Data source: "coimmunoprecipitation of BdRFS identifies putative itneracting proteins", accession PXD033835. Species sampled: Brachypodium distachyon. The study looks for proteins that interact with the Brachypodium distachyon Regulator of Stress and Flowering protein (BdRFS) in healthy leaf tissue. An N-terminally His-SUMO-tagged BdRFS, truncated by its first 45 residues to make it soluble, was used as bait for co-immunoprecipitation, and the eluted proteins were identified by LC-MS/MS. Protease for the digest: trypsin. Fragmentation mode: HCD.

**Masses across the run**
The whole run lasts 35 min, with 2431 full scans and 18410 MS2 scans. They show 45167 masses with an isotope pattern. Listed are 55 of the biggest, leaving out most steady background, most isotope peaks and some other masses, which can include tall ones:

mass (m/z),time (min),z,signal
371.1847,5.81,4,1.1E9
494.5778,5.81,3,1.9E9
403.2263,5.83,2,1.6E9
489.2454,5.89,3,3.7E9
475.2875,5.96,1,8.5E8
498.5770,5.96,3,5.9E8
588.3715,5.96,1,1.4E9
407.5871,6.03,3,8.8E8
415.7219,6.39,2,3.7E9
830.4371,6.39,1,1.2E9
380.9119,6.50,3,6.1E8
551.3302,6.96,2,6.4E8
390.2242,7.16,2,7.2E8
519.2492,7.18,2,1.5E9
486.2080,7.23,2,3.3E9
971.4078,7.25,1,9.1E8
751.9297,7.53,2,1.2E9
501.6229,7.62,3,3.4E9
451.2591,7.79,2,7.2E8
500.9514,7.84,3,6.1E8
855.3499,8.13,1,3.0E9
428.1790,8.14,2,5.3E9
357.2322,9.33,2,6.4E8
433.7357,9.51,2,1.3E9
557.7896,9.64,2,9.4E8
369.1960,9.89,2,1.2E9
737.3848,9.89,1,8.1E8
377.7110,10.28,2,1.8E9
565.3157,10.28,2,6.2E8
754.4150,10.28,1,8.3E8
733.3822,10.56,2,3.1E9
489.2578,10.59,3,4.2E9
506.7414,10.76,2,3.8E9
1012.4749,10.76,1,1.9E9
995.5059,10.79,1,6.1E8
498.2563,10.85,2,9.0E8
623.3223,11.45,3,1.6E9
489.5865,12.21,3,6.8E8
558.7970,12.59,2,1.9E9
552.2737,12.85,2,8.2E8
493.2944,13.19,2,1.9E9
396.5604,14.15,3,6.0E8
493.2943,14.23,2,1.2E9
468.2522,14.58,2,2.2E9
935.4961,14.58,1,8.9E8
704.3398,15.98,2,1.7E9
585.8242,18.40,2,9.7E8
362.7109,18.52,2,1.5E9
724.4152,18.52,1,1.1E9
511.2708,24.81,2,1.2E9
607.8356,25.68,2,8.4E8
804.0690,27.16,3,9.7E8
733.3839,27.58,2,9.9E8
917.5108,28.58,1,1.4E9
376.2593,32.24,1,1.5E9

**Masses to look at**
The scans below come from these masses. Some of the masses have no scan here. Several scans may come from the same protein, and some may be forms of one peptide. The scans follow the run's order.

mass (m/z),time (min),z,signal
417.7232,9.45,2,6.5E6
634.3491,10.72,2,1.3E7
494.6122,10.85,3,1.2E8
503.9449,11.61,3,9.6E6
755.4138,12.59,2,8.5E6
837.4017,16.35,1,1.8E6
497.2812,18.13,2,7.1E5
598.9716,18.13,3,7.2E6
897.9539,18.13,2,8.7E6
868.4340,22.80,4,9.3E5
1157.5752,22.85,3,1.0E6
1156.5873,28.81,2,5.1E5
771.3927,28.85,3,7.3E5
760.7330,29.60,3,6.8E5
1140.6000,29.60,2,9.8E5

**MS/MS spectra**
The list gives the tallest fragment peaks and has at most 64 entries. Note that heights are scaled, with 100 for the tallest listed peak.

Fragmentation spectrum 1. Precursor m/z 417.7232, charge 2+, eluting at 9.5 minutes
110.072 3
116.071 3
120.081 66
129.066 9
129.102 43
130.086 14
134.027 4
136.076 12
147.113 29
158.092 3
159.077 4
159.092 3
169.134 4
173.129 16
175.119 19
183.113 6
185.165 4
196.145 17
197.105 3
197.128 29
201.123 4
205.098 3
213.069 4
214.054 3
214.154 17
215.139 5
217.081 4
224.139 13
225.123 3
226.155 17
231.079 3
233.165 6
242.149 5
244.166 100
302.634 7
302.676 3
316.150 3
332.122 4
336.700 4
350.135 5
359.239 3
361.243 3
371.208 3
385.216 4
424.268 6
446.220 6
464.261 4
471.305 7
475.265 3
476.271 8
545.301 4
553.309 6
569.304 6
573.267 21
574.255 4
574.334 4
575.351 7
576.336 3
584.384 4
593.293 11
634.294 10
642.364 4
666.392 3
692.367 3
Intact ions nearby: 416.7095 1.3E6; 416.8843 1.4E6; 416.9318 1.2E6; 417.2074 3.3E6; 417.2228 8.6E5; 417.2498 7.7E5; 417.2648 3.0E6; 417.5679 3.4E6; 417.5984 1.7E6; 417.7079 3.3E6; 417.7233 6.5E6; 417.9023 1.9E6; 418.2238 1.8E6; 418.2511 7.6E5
Best candidate: QIFSDPK
Confidence: 95%
Alternative assignments: -
Protein: Glutamine synthetase (LOC100842712, I1J2T4)
What each peak is:
110.072 3 unknown
116.071 3 unknown
120.081 66 imm. F
129.066 9 unknown
129.102 43 y1-H2O
130.086 14 y1-NH3
134.027 4 unknown
136.076 12 unknown
147.113 29 y1
158.092 3 unknown
159.077 4 unknown
159.092 3 unknown
169.134 4 unknown
173.129 16 unknown
175.119 19 unknown
183.113 6 unknown
185.165 4 unknown
196.145 17 unknown
197.105 3 unknown
197.128 29 unknown
201.123 4 unknown
205.098 3 unknown
213.069 4 unknown
214.054 3 unknown
214.154 17 a2
215.139 5 unknown
217.081 4 unknown
224.139 13 b2-H2O
225.123 3 b2-NH3
226.155 17 y2-H2O
231.079 3 unknown
233.165 6 unknown
242.149 5 b2
244.166 100 y2
302.634 7 unknown
302.676 3 unknown
316.150 3 unknown
332.122 4 internal FSD-H2O
336.700 4 unknown
350.135 5 internal FSD
359.239 3 unknown
361.243 3 unknown
371.208 3 b3-H2O
385.216 4 unknown
424.268 6 unknown
446.220 6 y4
464.261 4 unknown
471.305 7 unknown
475.265 3 unknown
476.271 8 unknown
545.301 4 unknown
553.309 6 unknown
569.304 6 unknown
573.267 21 b5-H2O
574.255 4 b5-NH3
574.334 4 unknown
575.351 7 unknown
576.336 3 unknown
584.384 4 unknown
593.293 11 y5
634.294 10 unknown
642.364 4 unknown
666.392 3 unknown
692.367 3 unknown

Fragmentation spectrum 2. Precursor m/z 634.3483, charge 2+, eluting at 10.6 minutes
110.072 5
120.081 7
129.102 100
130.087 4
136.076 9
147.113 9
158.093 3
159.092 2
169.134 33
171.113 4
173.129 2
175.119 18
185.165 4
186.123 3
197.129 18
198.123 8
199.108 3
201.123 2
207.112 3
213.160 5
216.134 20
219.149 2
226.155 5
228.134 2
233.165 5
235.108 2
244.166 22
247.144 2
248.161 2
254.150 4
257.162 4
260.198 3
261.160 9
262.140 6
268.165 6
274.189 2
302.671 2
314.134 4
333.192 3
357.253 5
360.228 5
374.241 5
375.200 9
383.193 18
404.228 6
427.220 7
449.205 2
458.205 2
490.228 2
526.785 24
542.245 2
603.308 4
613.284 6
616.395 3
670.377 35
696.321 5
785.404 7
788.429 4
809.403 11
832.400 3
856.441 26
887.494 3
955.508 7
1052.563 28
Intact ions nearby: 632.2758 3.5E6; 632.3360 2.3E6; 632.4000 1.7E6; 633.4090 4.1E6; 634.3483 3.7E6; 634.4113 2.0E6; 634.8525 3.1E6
Best candidate: SKPVADPSELPK
Confidence: 99%
Alternative assignments: -
Protein: Glutamine synthetase (LOC100842712, I1J2T4)
What each peak is:
110.072 5 unknown
120.081 7 unknown
129.102 100 y1-H2O
130.087 4 y1-NH3
136.076 9 unknown
147.113 9 y1
158.093 3 unknown
159.092 2 unknown
169.134 33 unknown
171.113 4 unknown
173.129 2 unknown
175.119 18 unknown
185.165 4 unknown
186.123 3 unknown
197.129 18 unknown
198.123 8 b2-H2O
199.108 3 b2-NH3
201.123 2 unknown
207.112 3 unknown
213.160 5 unknown
216.134 20 b2
219.149 2 unknown
226.155 5 y2-H2O
228.134 2 unknown
233.165 5 unknown
235.108 2 unknown
244.166 22 y2
247.144 2 unknown
248.161 2 unknown
254.150 4 unknown
257.162 4 unknown
260.198 3 unknown
261.160 9 unknown
262.140 6 unknown
268.165 6 internal PVA
274.189 2 unknown
302.671 2 unknown
314.134 4 internal PSE
333.192 3 unknown
357.253 5 y3
360.228 5 unknown
374.241 5 unknown
375.200 9 unknown
383.193 18 b8-NH3++
404.228 6 unknown
427.220 7 internal PSEL
449.205 2 unknown
458.205 2 unknown
490.228 2 unknown
526.785 24 y10++
542.245 2 unknown
603.308 4 unknown
613.284 6 unknown
616.395 3 unknown
670.377 35 y6
696.321 5 unknown
785.404 7 y7
788.429 4 unknown
809.403 11 unknown
832.400 3 unknown
856.441 26 y8
887.494 3 unknown
955.508 7 y9
1052.563 28 y10

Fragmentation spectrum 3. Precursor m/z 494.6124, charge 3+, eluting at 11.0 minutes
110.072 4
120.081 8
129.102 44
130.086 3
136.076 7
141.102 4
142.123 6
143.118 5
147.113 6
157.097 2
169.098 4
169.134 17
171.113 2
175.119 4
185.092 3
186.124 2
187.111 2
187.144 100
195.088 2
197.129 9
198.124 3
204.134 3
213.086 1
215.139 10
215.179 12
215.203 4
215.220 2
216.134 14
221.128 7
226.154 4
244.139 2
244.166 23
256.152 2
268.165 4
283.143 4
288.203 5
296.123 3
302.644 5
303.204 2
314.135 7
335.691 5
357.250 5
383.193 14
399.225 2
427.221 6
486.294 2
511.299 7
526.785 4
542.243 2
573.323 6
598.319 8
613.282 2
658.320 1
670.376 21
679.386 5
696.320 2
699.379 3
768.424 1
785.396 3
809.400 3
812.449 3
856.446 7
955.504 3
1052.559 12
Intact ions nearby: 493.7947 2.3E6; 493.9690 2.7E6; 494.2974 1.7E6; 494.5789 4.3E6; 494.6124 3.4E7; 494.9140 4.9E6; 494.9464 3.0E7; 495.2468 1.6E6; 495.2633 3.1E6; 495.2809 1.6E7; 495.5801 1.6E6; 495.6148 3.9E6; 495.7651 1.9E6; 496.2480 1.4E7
Compared with scan 2, the neutral mass is about 214.13 Da heavier. Shared peaks include that scan's y2, y3, y6, y7, y8, y9, y10 and y10++.
Best candidate: TISKPVADPSELPK
Confidence: 99%
Alternative assignments: -
Protein: Glutamine synthetase (LOC100842712, I1J2T4)
What each peak is:
110.072 4 unknown
120.081 8 unknown
129.102 44 y1-H2O
130.086 3 y1-NH3
136.076 7 unknown
141.102 4 unknown
142.123 6 unknown
143.118 5 internal VA-CO
147.113 6 y1
157.097 2 internal PS-CO
169.098 4 unknown
169.134 17 unknown
171.113 2 internal VA
175.119 4 unknown
185.092 3 internal PS
186.124 2 unknown
187.111 2 unknown
187.144 100 a2
195.088 2 unknown
197.129 9 b2-H2O
198.124 3 internal SK-H2O
204.134 3 unknown
213.086 1 internal DP
215.139 10 b2
215.179 12 unknown
215.203 4 unknown
215.220 2 unknown
216.134 14 internal SK
221.128 7 unknown
226.154 4 y2-H2O
244.139 2 unknown
244.166 23 y2
256.152 2 unknown
268.165 4 internal PVA
283.143 4 unknown
288.203 5 unknown
296.123 3 internal PSE-H2O
302.644 5 unknown
303.204 2 unknown
314.135 7 internal PSE
335.691 5 y6++
357.250 5 y3
383.193 14 internal PVAD
399.225 2 unknown
427.221 6 internal PSEL
486.294 2 y4
511.299 7 unknown
526.785 4 y10++
542.243 2 unknown
573.323 6 y5
598.319 8 unknown
613.282 2 unknown
658.320 1 unknown
670.376 21 y6
679.386 5 unknown
696.320 2 unknown
699.379 3 unknown
768.424 1 unknown
785.396 3 y7
809.400 3 unknown
812.449 3 b8
856.446 7 y8
955.504 3 y9
1052.559 12 y10

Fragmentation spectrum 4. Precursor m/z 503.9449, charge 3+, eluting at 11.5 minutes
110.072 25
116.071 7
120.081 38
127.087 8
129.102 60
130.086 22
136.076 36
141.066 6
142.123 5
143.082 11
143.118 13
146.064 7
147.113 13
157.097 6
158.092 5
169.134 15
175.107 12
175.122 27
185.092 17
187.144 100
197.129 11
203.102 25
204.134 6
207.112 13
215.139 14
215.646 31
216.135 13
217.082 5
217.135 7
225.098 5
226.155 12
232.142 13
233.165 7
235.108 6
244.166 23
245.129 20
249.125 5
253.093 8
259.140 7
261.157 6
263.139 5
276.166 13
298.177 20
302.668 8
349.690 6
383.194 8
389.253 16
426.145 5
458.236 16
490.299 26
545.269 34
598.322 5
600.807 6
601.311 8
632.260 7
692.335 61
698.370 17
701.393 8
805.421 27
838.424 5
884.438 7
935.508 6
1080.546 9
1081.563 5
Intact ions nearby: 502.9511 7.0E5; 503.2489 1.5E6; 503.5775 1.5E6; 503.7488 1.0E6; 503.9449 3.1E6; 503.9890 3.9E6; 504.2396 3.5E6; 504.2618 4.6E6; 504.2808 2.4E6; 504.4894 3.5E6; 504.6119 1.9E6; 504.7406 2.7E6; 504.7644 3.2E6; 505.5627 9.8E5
Compared with scan 3, this peptide measures about 28.00 Da heavier. The peaks in common include scan 3's b2, y1 and y2. Shifted by that mass, divided by the ion's charge: that scan's y5 to 601.311, y6 to 698.370, y6++ to 349.690, y8 to 884.438, y10 to 1080.546.
Best candidate: TISKPVADPS[Formyl]ELPK
Confidence: 85%
Alternative assignments: -
Protein: Glutamine synthetase (LOC100842712, I1J2T4)
What each peak is:
110.072 25 unknown
116.071 7 unknown
120.081 38 unknown
127.087 8 unknown
129.102 60 y1-H2O
130.086 22 y1-NH3
136.076 36 unknown
141.066 6 unknown
142.123 5 unknown
143.082 11 unknown
143.118 13 unknown
146.064 7 unknown
147.113 13 y1
157.097 6 unknown
158.092 5 unknown
169.134 15 unknown
175.107 12 unknown
175.122 27 unknown
185.092 17 unknown
187.144 100 a2
197.129 11 b2-H2O
203.102 25 unknown
204.134 6 unknown
207.112 13 unknown
215.139 14 b2
215.646 31 unknown
216.135 13 unknown
217.082 5 unknown
217.135 7 unknown
225.098 5 unknown
226.155 12 y2-H2O
232.142 13 unknown
233.165 7 unknown
235.108 6 unknown
244.166 23 y2
245.129 20 unknown
249.125 5 unknown
253.093 8 unknown
259.140 7 unknown
261.157 6 unknown
263.139 5 unknown
276.166 13 unknown
298.177 20 unknown
302.668 8 unknown
349.690 6 y6++
383.194 8 internal PVAD
389.253 16 unknown
426.145 5 unknown
458.236 16 unknown
490.299 26 unknown
545.269 34 unknown
598.322 5 unknown
600.807 6 unknown
601.311 8 y5
632.260 7 unknown
692.335 61 unknown
698.370 17 y6
701.393 8 unknown
805.421 27 unknown
838.424 5 unknown
884.438 7 y8
935.508 6 unknown
1080.546 9 y10
1081.563 5 unknown

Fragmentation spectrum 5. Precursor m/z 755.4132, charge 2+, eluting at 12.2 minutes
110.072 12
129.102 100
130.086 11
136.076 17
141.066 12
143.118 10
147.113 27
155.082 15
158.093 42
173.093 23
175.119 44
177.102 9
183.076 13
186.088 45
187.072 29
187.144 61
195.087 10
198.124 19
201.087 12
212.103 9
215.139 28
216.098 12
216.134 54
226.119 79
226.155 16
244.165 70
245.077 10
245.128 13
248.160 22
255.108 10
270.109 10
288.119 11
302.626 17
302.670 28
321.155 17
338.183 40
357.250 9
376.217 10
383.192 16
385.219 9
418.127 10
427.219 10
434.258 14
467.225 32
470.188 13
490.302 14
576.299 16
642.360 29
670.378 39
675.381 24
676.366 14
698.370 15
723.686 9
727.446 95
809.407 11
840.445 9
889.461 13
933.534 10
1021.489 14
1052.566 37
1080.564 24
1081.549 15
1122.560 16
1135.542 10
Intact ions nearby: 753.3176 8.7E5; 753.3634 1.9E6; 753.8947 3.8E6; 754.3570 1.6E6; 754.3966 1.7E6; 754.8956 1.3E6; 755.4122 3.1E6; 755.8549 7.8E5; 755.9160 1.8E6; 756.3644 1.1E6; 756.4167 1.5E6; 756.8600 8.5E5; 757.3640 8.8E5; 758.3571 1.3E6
Best candidate: TISK[Formyl]PVADPSELPK
Confidence: 20%
Alternative assignments: TIS[Formyl]KPVADPSELPK (20%)
Protein: Glutamine synthetase (LOC100842712, I1J2T4), if the peptide is right
What each peak is (first sequence):
110.072 12 unknown
129.102 100 y1-H2O
130.086 11 y1-NH3
136.076 17 unknown
141.066 12 unknown
143.118 10 unknown
147.113 27 y1
155.082 15 unknown
158.093 42 unknown
173.093 23 unknown
175.119 44 unknown
177.102 9 unknown
183.076 13 unknown
186.088 45 unknown
187.072 29 unknown
187.144 61 a2
195.087 10 unknown
198.124 19 unknown
201.087 12 unknown
212.103 9 unknown
215.139 28 b2
216.098 12 unknown
216.134 54 unknown
226.119 79 unknown
226.155 16 y2-H2O
244.165 70 y2
245.077 10 unknown
245.128 13 unknown
248.160 22 unknown
255.108 10 unknown
270.109 10 unknown
288.119 11 unknown
302.626 17 unknown
302.670 28 unknown
321.155 17 unknown
338.183 40 unknown
357.250 9 y3
376.217 10 unknown
383.192 16 internal PVAD
385.219 9 unknown
418.127 10 unknown
427.219 10 internal PSEL
434.258 14 unknown
467.225 32 unknown
470.188 13 unknown
490.302 14 unknown
576.299 16 unknown
642.360 29 unknown
670.378 39 y6
675.381 24 unknown
676.366 14 unknown
698.370 15 unknown
723.686 9 unknown
727.446 95 unknown
809.407 11 unknown
840.445 9 b8
889.461 13 unknown
933.534 10 unknown
1021.489 14 unknown
1052.566 37 y10
1080.564 24 unknown
1081.549 15 unknown
1122.560 16 unknown
1135.542 10 unknown

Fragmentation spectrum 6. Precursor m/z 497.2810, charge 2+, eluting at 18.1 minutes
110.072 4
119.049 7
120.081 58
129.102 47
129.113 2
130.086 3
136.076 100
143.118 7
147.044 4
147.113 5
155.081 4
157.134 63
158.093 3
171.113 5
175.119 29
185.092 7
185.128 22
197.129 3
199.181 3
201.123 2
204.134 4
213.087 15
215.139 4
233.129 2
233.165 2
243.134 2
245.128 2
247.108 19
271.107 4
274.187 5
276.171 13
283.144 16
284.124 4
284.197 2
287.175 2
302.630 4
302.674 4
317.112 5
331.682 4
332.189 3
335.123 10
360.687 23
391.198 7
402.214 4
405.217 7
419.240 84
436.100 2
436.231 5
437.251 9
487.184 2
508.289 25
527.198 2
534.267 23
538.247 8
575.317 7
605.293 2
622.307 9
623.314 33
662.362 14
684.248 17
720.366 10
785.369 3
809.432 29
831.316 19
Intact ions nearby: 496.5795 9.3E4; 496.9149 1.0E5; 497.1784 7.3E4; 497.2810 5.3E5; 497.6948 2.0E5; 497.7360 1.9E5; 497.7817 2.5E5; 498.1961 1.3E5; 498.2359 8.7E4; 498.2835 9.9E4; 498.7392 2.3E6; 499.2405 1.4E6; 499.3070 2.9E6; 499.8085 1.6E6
Best candidate: AIFKDPFR
Confidence: 98%
Alternative assignments: -
Protein: Glutamine synthetase (LOC100842712, I1J2T4)
What each peak is:
110.072 4 unknown
119.049 7 unknown
120.081 58 imm. F
129.102 47 unknown
129.113 2 imm. R
130.086 3 unknown
136.076 100 unknown
143.118 7 unknown
147.044 4 unknown
147.113 5 unknown
155.081 4 unknown
157.134 63 a2
158.093 3 y1-NH3
171.113 5 unknown
175.119 29 y1
185.092 7 internal DP-CO
185.128 22 b2
197.129 3 unknown
199.181 3 unknown
201.123 2 unknown
204.134 4 unknown
213.087 15 internal DP
215.139 4 unknown
233.129 2 unknown
233.165 2 unknown
243.134 2 unknown
245.128 2 internal PF
247.108 19 unknown
271.107 4 unknown
274.187 5 unknown
276.171 13 internal FK
283.144 16 unknown
284.124 4 unknown
284.197 2 unknown
287.175 2 unknown
302.630 4 unknown
302.674 4 unknown
317.112 5 unknown
331.682 4 y5++
332.189 3 unknown
335.123 10 unknown
360.687 23 unknown
391.198 7 internal FKD
402.214 4 y3-NH3
405.217 7 y6++
419.240 84 y3
436.100 2 unknown
436.231 5 unknown
437.251 9 unknown
487.184 2 unknown
508.289 25 unknown
527.198 2 unknown
534.267 23 y4
538.247 8 unknown
575.317 7 b5
605.293 2 unknown
622.307 9 unknown
623.314 33 unknown
662.362 14 y5
684.248 17 unknown
720.366 10 unknown
785.369 3 unknown
809.432 29 y6
831.316 19 unknown

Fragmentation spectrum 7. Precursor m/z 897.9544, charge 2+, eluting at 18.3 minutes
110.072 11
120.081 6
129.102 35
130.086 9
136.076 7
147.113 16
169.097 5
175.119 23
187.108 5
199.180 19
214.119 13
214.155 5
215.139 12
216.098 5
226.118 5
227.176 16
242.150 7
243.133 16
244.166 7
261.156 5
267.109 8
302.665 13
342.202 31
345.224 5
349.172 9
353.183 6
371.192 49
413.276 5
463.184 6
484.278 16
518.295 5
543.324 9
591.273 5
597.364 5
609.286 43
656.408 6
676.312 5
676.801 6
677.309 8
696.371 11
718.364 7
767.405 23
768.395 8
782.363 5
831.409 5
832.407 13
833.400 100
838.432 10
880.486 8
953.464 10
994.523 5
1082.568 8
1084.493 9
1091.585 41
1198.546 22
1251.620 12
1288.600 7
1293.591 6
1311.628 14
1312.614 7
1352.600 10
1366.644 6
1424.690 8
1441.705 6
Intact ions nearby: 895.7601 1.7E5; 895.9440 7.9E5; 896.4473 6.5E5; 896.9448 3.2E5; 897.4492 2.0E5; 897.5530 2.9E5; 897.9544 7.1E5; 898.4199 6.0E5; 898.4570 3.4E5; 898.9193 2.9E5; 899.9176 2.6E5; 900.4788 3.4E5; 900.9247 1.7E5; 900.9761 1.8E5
Best candidate: LEQLLNMDTKPYSDK
Confidence: 99%
Alternative assignments: -
Protein: Glutamine synthetase (LOC100842712, I1J2T4)
What each peak is:
110.072 11 unknown
120.081 6 unknown
129.102 35 y1-H2O
130.086 9 y1-NH3
136.076 7 imm. Y
147.113 16 y1
169.097 5 unknown
175.119 23 unknown
187.108 5 unknown
199.180 19 unknown
214.119 13 unknown
214.155 5 unknown
215.139 12 a2
216.098 5 unknown
226.118 5 unknown
227.176 16 unknown
242.150 7 unknown
243.133 16 b2
244.166 7 unknown
261.156 5 unknown
267.109 8 unknown
302.665 13 unknown
342.202 31 unknown
345.224 5 unknown
349.172 9 y3
353.183 6 b3-H2O
371.192 49 b3
413.276 5 unknown
463.184 6 internal PYSD
484.278 16 b4
518.295 5 unknown
543.324 9 unknown
591.273 5 y5-H2O
597.364 5 b5
609.286 43 y5
656.408 6 unknown
676.312 5 unknown
676.801 6 unknown
677.309 8 unknown
696.371 11 unknown
718.364 7 unknown
767.405 23 unknown
768.395 8 unknown
782.363 5 unknown
831.409 5 unknown
832.407 13 y14-H2O++
833.400 100 unknown
838.432 10 y7
880.486 8 unknown
953.464 10 y8
994.523 5 unknown
1082.568 8 unknown
1084.493 9 y9
1091.585 41 unknown
1198.546 22 y10
1251.620 12 unknown
1288.600 7 unknown
1293.591 6 unknown
1311.628 14 y11
1312.614 7 unknown
1352.600 10 unknown
1366.644 6 unknown
1424.690 8 y12
1441.705 6 unknown
Likely also present: VNTDDC[Carbamidomethyl]PNIASTYGIR/2 at m/z 898.42, with y1 at 175.119, b2 at 214.119, y3 at 345.224, y6 at 696.371, y7 at 767.405, y8 at 880.486, y10 at 1091.585, y11 at 1251.620, y12 at 1366.644

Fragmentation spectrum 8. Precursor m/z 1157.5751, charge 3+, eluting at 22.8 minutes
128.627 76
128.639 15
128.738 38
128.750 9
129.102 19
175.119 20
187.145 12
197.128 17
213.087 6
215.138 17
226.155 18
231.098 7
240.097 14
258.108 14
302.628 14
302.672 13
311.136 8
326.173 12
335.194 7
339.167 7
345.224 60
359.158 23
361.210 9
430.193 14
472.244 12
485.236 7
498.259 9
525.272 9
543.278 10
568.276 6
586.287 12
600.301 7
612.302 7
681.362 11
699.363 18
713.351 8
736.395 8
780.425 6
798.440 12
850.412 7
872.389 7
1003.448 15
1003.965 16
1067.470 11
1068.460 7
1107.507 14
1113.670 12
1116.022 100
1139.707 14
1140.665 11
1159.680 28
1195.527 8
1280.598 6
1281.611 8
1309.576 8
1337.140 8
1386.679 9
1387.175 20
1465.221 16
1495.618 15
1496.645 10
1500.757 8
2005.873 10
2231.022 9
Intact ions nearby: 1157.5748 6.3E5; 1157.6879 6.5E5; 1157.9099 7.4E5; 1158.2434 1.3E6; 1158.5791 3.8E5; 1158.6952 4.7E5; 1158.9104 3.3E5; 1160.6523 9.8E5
Best candidate: ITEQAGVVLTLDPKPIQGDWNGAGC[Carbamidomethyl]HTNYSTK
Confidence: 99%
Alternative assignments: -
Protein: Glutamine synthetase (LOC100842712, I1J2T4)
What each peak is:
128.627 76 unknown
128.639 15 unknown
128.738 38 unknown
128.750 9 unknown
129.102 19 y1-H2O
175.119 20 unknown
187.145 12 a2
197.128 17 b2-H2O
213.087 6 internal DP
215.138 17 b2
226.155 18 internal PK
231.098 7 internal TE
240.097 14 internal EQ-H2O
258.108 14 internal EQ
302.628 14 unknown
302.672 13 unknown
311.136 8 unknown
326.173 12 b3-H2O
335.194 7 y3
339.167 7 unknown
345.224 60 unknown
359.158 23 internal TEQ
361.210 9 unknown
430.193 14 internal TEQA
472.244 12 b4
485.236 7 unknown
498.259 9 y4
525.272 9 b5-H2O
543.278 10 b5
568.276 6 unknown
586.287 12 unknown
600.301 7 b6
612.302 7 y5
681.362 11 b7-H2O
699.363 18 b7
713.351 8 y6
736.395 8 unknown
780.425 6 b8-H2O
798.440 12 b8
850.412 7 y7
872.389 7 unknown
1003.448 15 y18++
1003.965 16 unknown
1067.470 11 y9
1068.460 7 unknown
1107.507 14 y20-NH3++
1113.670 12 unknown
1116.022 100 y20++
1139.707 14 unknown
1140.665 11 unknown
1159.680 28 unknown
1195.527 8 y11
1280.598 6 y23++
1281.611 8 unknown
1309.576 8 y12
1337.140 8 y24++
1386.679 9 y25++
1387.175 20 y25++ iso1
1465.221 16 unknown
1495.618 15 y13
1496.645 10 unknown
1500.757 8 unknown
2005.873 10 y18
2231.022 9 y20

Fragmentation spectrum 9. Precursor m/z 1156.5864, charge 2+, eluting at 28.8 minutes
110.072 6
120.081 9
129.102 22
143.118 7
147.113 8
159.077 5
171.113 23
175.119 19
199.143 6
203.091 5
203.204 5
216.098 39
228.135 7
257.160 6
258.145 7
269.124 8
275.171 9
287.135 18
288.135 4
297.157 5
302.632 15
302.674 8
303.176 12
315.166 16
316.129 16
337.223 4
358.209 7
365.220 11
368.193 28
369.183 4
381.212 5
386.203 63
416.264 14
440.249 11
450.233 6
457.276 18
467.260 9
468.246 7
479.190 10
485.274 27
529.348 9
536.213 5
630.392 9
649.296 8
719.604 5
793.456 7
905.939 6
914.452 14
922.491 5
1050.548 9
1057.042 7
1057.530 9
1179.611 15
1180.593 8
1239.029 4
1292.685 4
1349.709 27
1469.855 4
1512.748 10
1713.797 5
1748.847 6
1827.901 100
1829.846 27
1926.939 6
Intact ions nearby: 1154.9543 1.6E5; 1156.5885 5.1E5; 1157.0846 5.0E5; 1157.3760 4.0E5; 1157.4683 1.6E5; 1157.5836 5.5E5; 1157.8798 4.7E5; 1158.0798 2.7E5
Best candidate: VASQVPW[Dioxidation]YGIEQEYTLLQR
Confidence: 85%
Alternative assignments: -
Protein: Glutamine synthetase (LOC100842712, I1J2T4)
What each peak is:
110.072 6 unknown
120.081 9 unknown
129.102 22 unknown
143.118 7 a2
147.113 8 unknown
159.077 5 internal AS
171.113 23 b2
175.119 19 y1
199.143 6 unknown
203.091 5 unknown
203.204 5 unknown
216.098 39 internal SQ
228.135 7 internal QV
257.160 6 unknown
258.145 7 b3
269.124 8 internal ASQ-H2O
275.171 9 unknown
287.135 18 internal ASQ
288.135 4 internal PW[Dioxidation]-CO
297.157 5 internal SQV-H2O
302.632 15 unknown
302.674 8 unknown
303.176 12 y2
315.166 16 internal SQV
316.129 16 internal PW[Dioxidation]
337.223 4 unknown
358.209 7 a4
365.220 11 unknown
368.193 28 b4-H2O
369.183 4 b4-NH3
381.212 5 unknown
386.203 63 b4
416.264 14 y3
440.249 11 unknown
450.233 6 unknown
457.276 18 a5
467.260 9 b5-H2O
468.246 7 b5-NH3
479.190 10 internal PW[Dioxidation]Y
485.274 27 b5
529.348 9 y4
536.213 5 internal PW[Dioxidation]YG
630.392 9 y5
649.296 8 internal PW[Dioxidation]YGI
719.604 5 unknown
793.456 7 y6
905.939 6 y14-NH3++
914.452 14 y14++
922.491 5 y7
1050.548 9 y8
1057.042 7 unknown
1057.530 9 unknown
1179.611 15 y9
1180.593 8 unknown
1239.029 4 unknown
1292.685 4 y10
1349.709 27 y11
1469.855 4 unknown
1512.748 10 y12
1713.797 5 y13-NH3
1748.847 6 unknown
1827.901 100 y14
1829.846 27 unknown
1926.939 6 y15

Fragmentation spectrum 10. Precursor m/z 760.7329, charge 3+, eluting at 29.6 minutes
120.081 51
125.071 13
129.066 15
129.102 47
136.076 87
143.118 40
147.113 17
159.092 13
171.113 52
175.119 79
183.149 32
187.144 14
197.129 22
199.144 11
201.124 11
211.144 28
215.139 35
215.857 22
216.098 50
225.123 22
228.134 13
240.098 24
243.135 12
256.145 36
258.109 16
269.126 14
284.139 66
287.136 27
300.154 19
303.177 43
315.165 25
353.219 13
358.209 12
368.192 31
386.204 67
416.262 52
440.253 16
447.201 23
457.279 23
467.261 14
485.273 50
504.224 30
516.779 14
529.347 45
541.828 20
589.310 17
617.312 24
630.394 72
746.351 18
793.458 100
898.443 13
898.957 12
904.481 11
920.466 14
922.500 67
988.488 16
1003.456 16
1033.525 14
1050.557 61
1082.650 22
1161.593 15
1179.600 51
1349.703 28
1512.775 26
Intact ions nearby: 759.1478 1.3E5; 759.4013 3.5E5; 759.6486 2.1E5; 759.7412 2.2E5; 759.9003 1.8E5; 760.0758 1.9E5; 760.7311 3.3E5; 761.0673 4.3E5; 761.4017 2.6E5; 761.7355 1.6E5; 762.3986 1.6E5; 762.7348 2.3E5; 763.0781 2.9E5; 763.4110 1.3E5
Against scan 9, the neutral mass is about 31.98 Da lighter. The peaks in common include that scan's y4, y5, y6, y7, y8, y9, y11 and y12.
Best candidate: VASQVPWYGIEQEYTLLQR
Confidence: 99%
Alternative assignments: -
Protein: Glutamine synthetase (LOC100842712, I1J2T4)
What each peak is:
120.081 51 unknown
125.071 13 unknown
129.066 15 unknown
129.102 47 unknown
136.076 87 imm. Y
143.118 40 a2
147.113 17 unknown
159.092 13 imm. W
171.113 52 b2
175.119 79 y1
183.149 32 unknown
187.144 14 internal TL-CO
197.129 22 internal VP
199.144 11 unknown
201.124 11 unknown
211.144 28 unknown
215.139 35 internal TL
215.857 22 unknown
216.098 50 internal SQ
225.123 22 internal IE-H2O
228.134 13 internal QV
240.098 24 internal EQ-H2O
243.135 12 internal IE
256.145 36 internal PW-CO
258.109 16 internal EQ
269.126 14 internal ASQ-H2O
284.139 66 internal PW
287.136 27 internal ASQ
300.154 19 internal GIE
303.177 43 y2
315.165 25 internal SQV
353.219 13 unknown
358.209 12 a4
368.192 31 b4-H2O
386.204 67 b4
416.262 52 y3
440.253 16 unknown
447.201 23 internal PWY
457.279 23 a5
467.261 14 b5-H2O
485.273 50 b5
504.224 30 internal PWYG
516.779 14 y8-H2O++
529.347 45 y4
541.828 20 unknown
589.310 17 unknown
617.312 24 internal PWYGI
630.394 72 y5
746.351 18 internal PWYGIE
793.458 100 y6
898.443 13 unknown
898.957 12 unknown
904.481 11 unknown
920.466 14 unknown
922.500 67 y7
988.488 16 b9
1003.456 16 unknown
1033.525 14 y8-NH3
1050.557 61 y8
1082.650 22 unknown
1161.593 15 y9-H2O
1179.600 51 y9
1349.703 28 y11
1512.775 26 y12

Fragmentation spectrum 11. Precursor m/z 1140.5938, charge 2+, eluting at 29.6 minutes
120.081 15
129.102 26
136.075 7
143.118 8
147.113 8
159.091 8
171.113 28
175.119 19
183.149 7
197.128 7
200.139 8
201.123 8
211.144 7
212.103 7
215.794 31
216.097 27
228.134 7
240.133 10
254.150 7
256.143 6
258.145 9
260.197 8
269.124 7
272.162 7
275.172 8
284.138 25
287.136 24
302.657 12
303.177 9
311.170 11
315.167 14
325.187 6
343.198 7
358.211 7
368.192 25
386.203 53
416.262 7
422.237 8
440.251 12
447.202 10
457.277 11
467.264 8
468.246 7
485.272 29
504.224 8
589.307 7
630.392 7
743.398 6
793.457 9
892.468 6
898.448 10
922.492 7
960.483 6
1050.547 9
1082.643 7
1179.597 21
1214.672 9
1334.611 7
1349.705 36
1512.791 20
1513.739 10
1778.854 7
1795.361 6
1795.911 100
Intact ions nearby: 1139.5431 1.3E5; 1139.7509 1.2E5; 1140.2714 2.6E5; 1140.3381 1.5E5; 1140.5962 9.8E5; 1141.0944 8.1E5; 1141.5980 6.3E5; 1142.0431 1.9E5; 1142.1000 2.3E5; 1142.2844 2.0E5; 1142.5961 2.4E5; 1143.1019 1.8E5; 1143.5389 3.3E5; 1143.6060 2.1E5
The same neutral mass as scan 10, in a different charge state and at about the same time. Recurring here: scan 10's y2, y3, y5, y6, y7, y8, y9 and y11.
Best candidate: VASQVPWYGIEQEYTLLQR
Confidence: 99%
Alternative assignments: -
Protein: Glutamine synthetase (LOC100842712, I1J2T4)
What each peak is:
120.081 15 unknown
129.102 26 unknown
136.075 7 imm. Y
143.118 8 a2
147.113 8 unknown
159.091 8 imm. W
171.113 28 b2
175.119 19 y1
183.149 7 unknown
197.128 7 internal VP
200.139 8 internal QV-CO
201.123 8 unknown
211.144 7 unknown
212.103 7 unknown
215.794 31 unknown
216.097 27 internal SQ
228.134 7 internal QV
240.133 10 b3-H2O
254.150 7 unknown
256.143 6 internal PW-CO
258.145 9 b3
260.197 8 unknown
269.124 7 internal ASQ-H2O
272.162 7 unknown
275.172 8 unknown
284.138 25 internal PW
287.136 24 internal ASQ
302.657 12 unknown
303.177 9 y2
311.170 11 unknown
315.167 14 internal SQV
325.187 6 internal QVP
343.198 7 unknown
358.211 7 a4
368.192 25 b4-H2O
386.203 53 b4
416.262 7 y3
422.237 8 unknown
440.251 12 unknown
447.202 10 internal PWY
457.277 11 a5
467.264 8 b5-H2O
468.246 7 b5-NH3
485.272 29 b5
504.224 8 internal PWYG
589.307 7 unknown
630.392 7 y5
743.398 6 unknown
793.457 9 y6
892.468 6 unknown
898.448 10 y14++
922.492 7 y7
960.483 6 unknown
1050.547 9 y8
1082.643 7 unknown
1179.597 21 y9
1214.672 9 unknown
1334.611 7 unknown
1349.705 36 y11
1512.791 20 unknown
1513.739 10 unknown
1778.854 7 y14-NH3
1795.361 6 unknown
1795.911 100 y14

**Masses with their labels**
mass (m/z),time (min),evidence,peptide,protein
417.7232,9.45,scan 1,QIFSDPK,Glutamine synthetase (I1J2T4)
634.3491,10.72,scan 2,SKPVADPSELPK,Glutamine synthetase (I1J2T4)
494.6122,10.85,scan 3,TISKPVADPSELPK,Glutamine synthetase (I1J2T4)
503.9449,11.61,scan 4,TISKPVADPS[Formyl]ELPK,Glutamine synthetase (I1J2T4)
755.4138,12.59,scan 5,TISK[Formyl]PVADPSELPK (only a guess),"Glutamine synthetase (I1J2T4), if the peptide is right"
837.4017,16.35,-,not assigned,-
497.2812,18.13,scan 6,AIFKDPFR,Glutamine synthetase (I1J2T4)
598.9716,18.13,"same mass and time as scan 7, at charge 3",LEQLLNMDTKPYSDK,Glutamine synthetase (I1J2T4)
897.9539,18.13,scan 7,LEQLLNMDTKPYSDK,Glutamine synthetase (I1J2T4)
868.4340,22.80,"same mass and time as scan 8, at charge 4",ITEQAGVVLTLDPKPIQGDWNGAGC[Carbamidomethyl]HTNYSTK,Glutamine synthetase (I1J2T4)
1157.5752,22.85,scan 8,ITEQAGVVLTLDPKPIQGDWNGAGC[Carbamidomethyl]HTNYSTK,Glutamine synthetase (I1J2T4)
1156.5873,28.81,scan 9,VASQVPW[Dioxidation]YGIEQEYTLLQR,Glutamine synthetase (I1J2T4)
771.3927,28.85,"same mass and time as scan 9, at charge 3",VASQVPW[Dioxidation]YGIEQEYTLLQR,Glutamine synthetase (I1J2T4)
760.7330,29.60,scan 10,VASQVPWYGIEQEYTLLQR,Glutamine synthetase (I1J2T4)
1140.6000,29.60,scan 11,VASQVPWYGIEQEYTLLQR,Glutamine synthetase (I1J2T4)

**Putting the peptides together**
- Scans 1, 2, 3, 4, 6, 7, 8, 9, 10 and 11: 7 peptides of Glutamine synthetase (LOC100842712, I1J2T4). These scans cover residues 62-76, 97-110, 134-141, 170-195 and 282-313 of its 430 residues. Scan 5 may belong here too.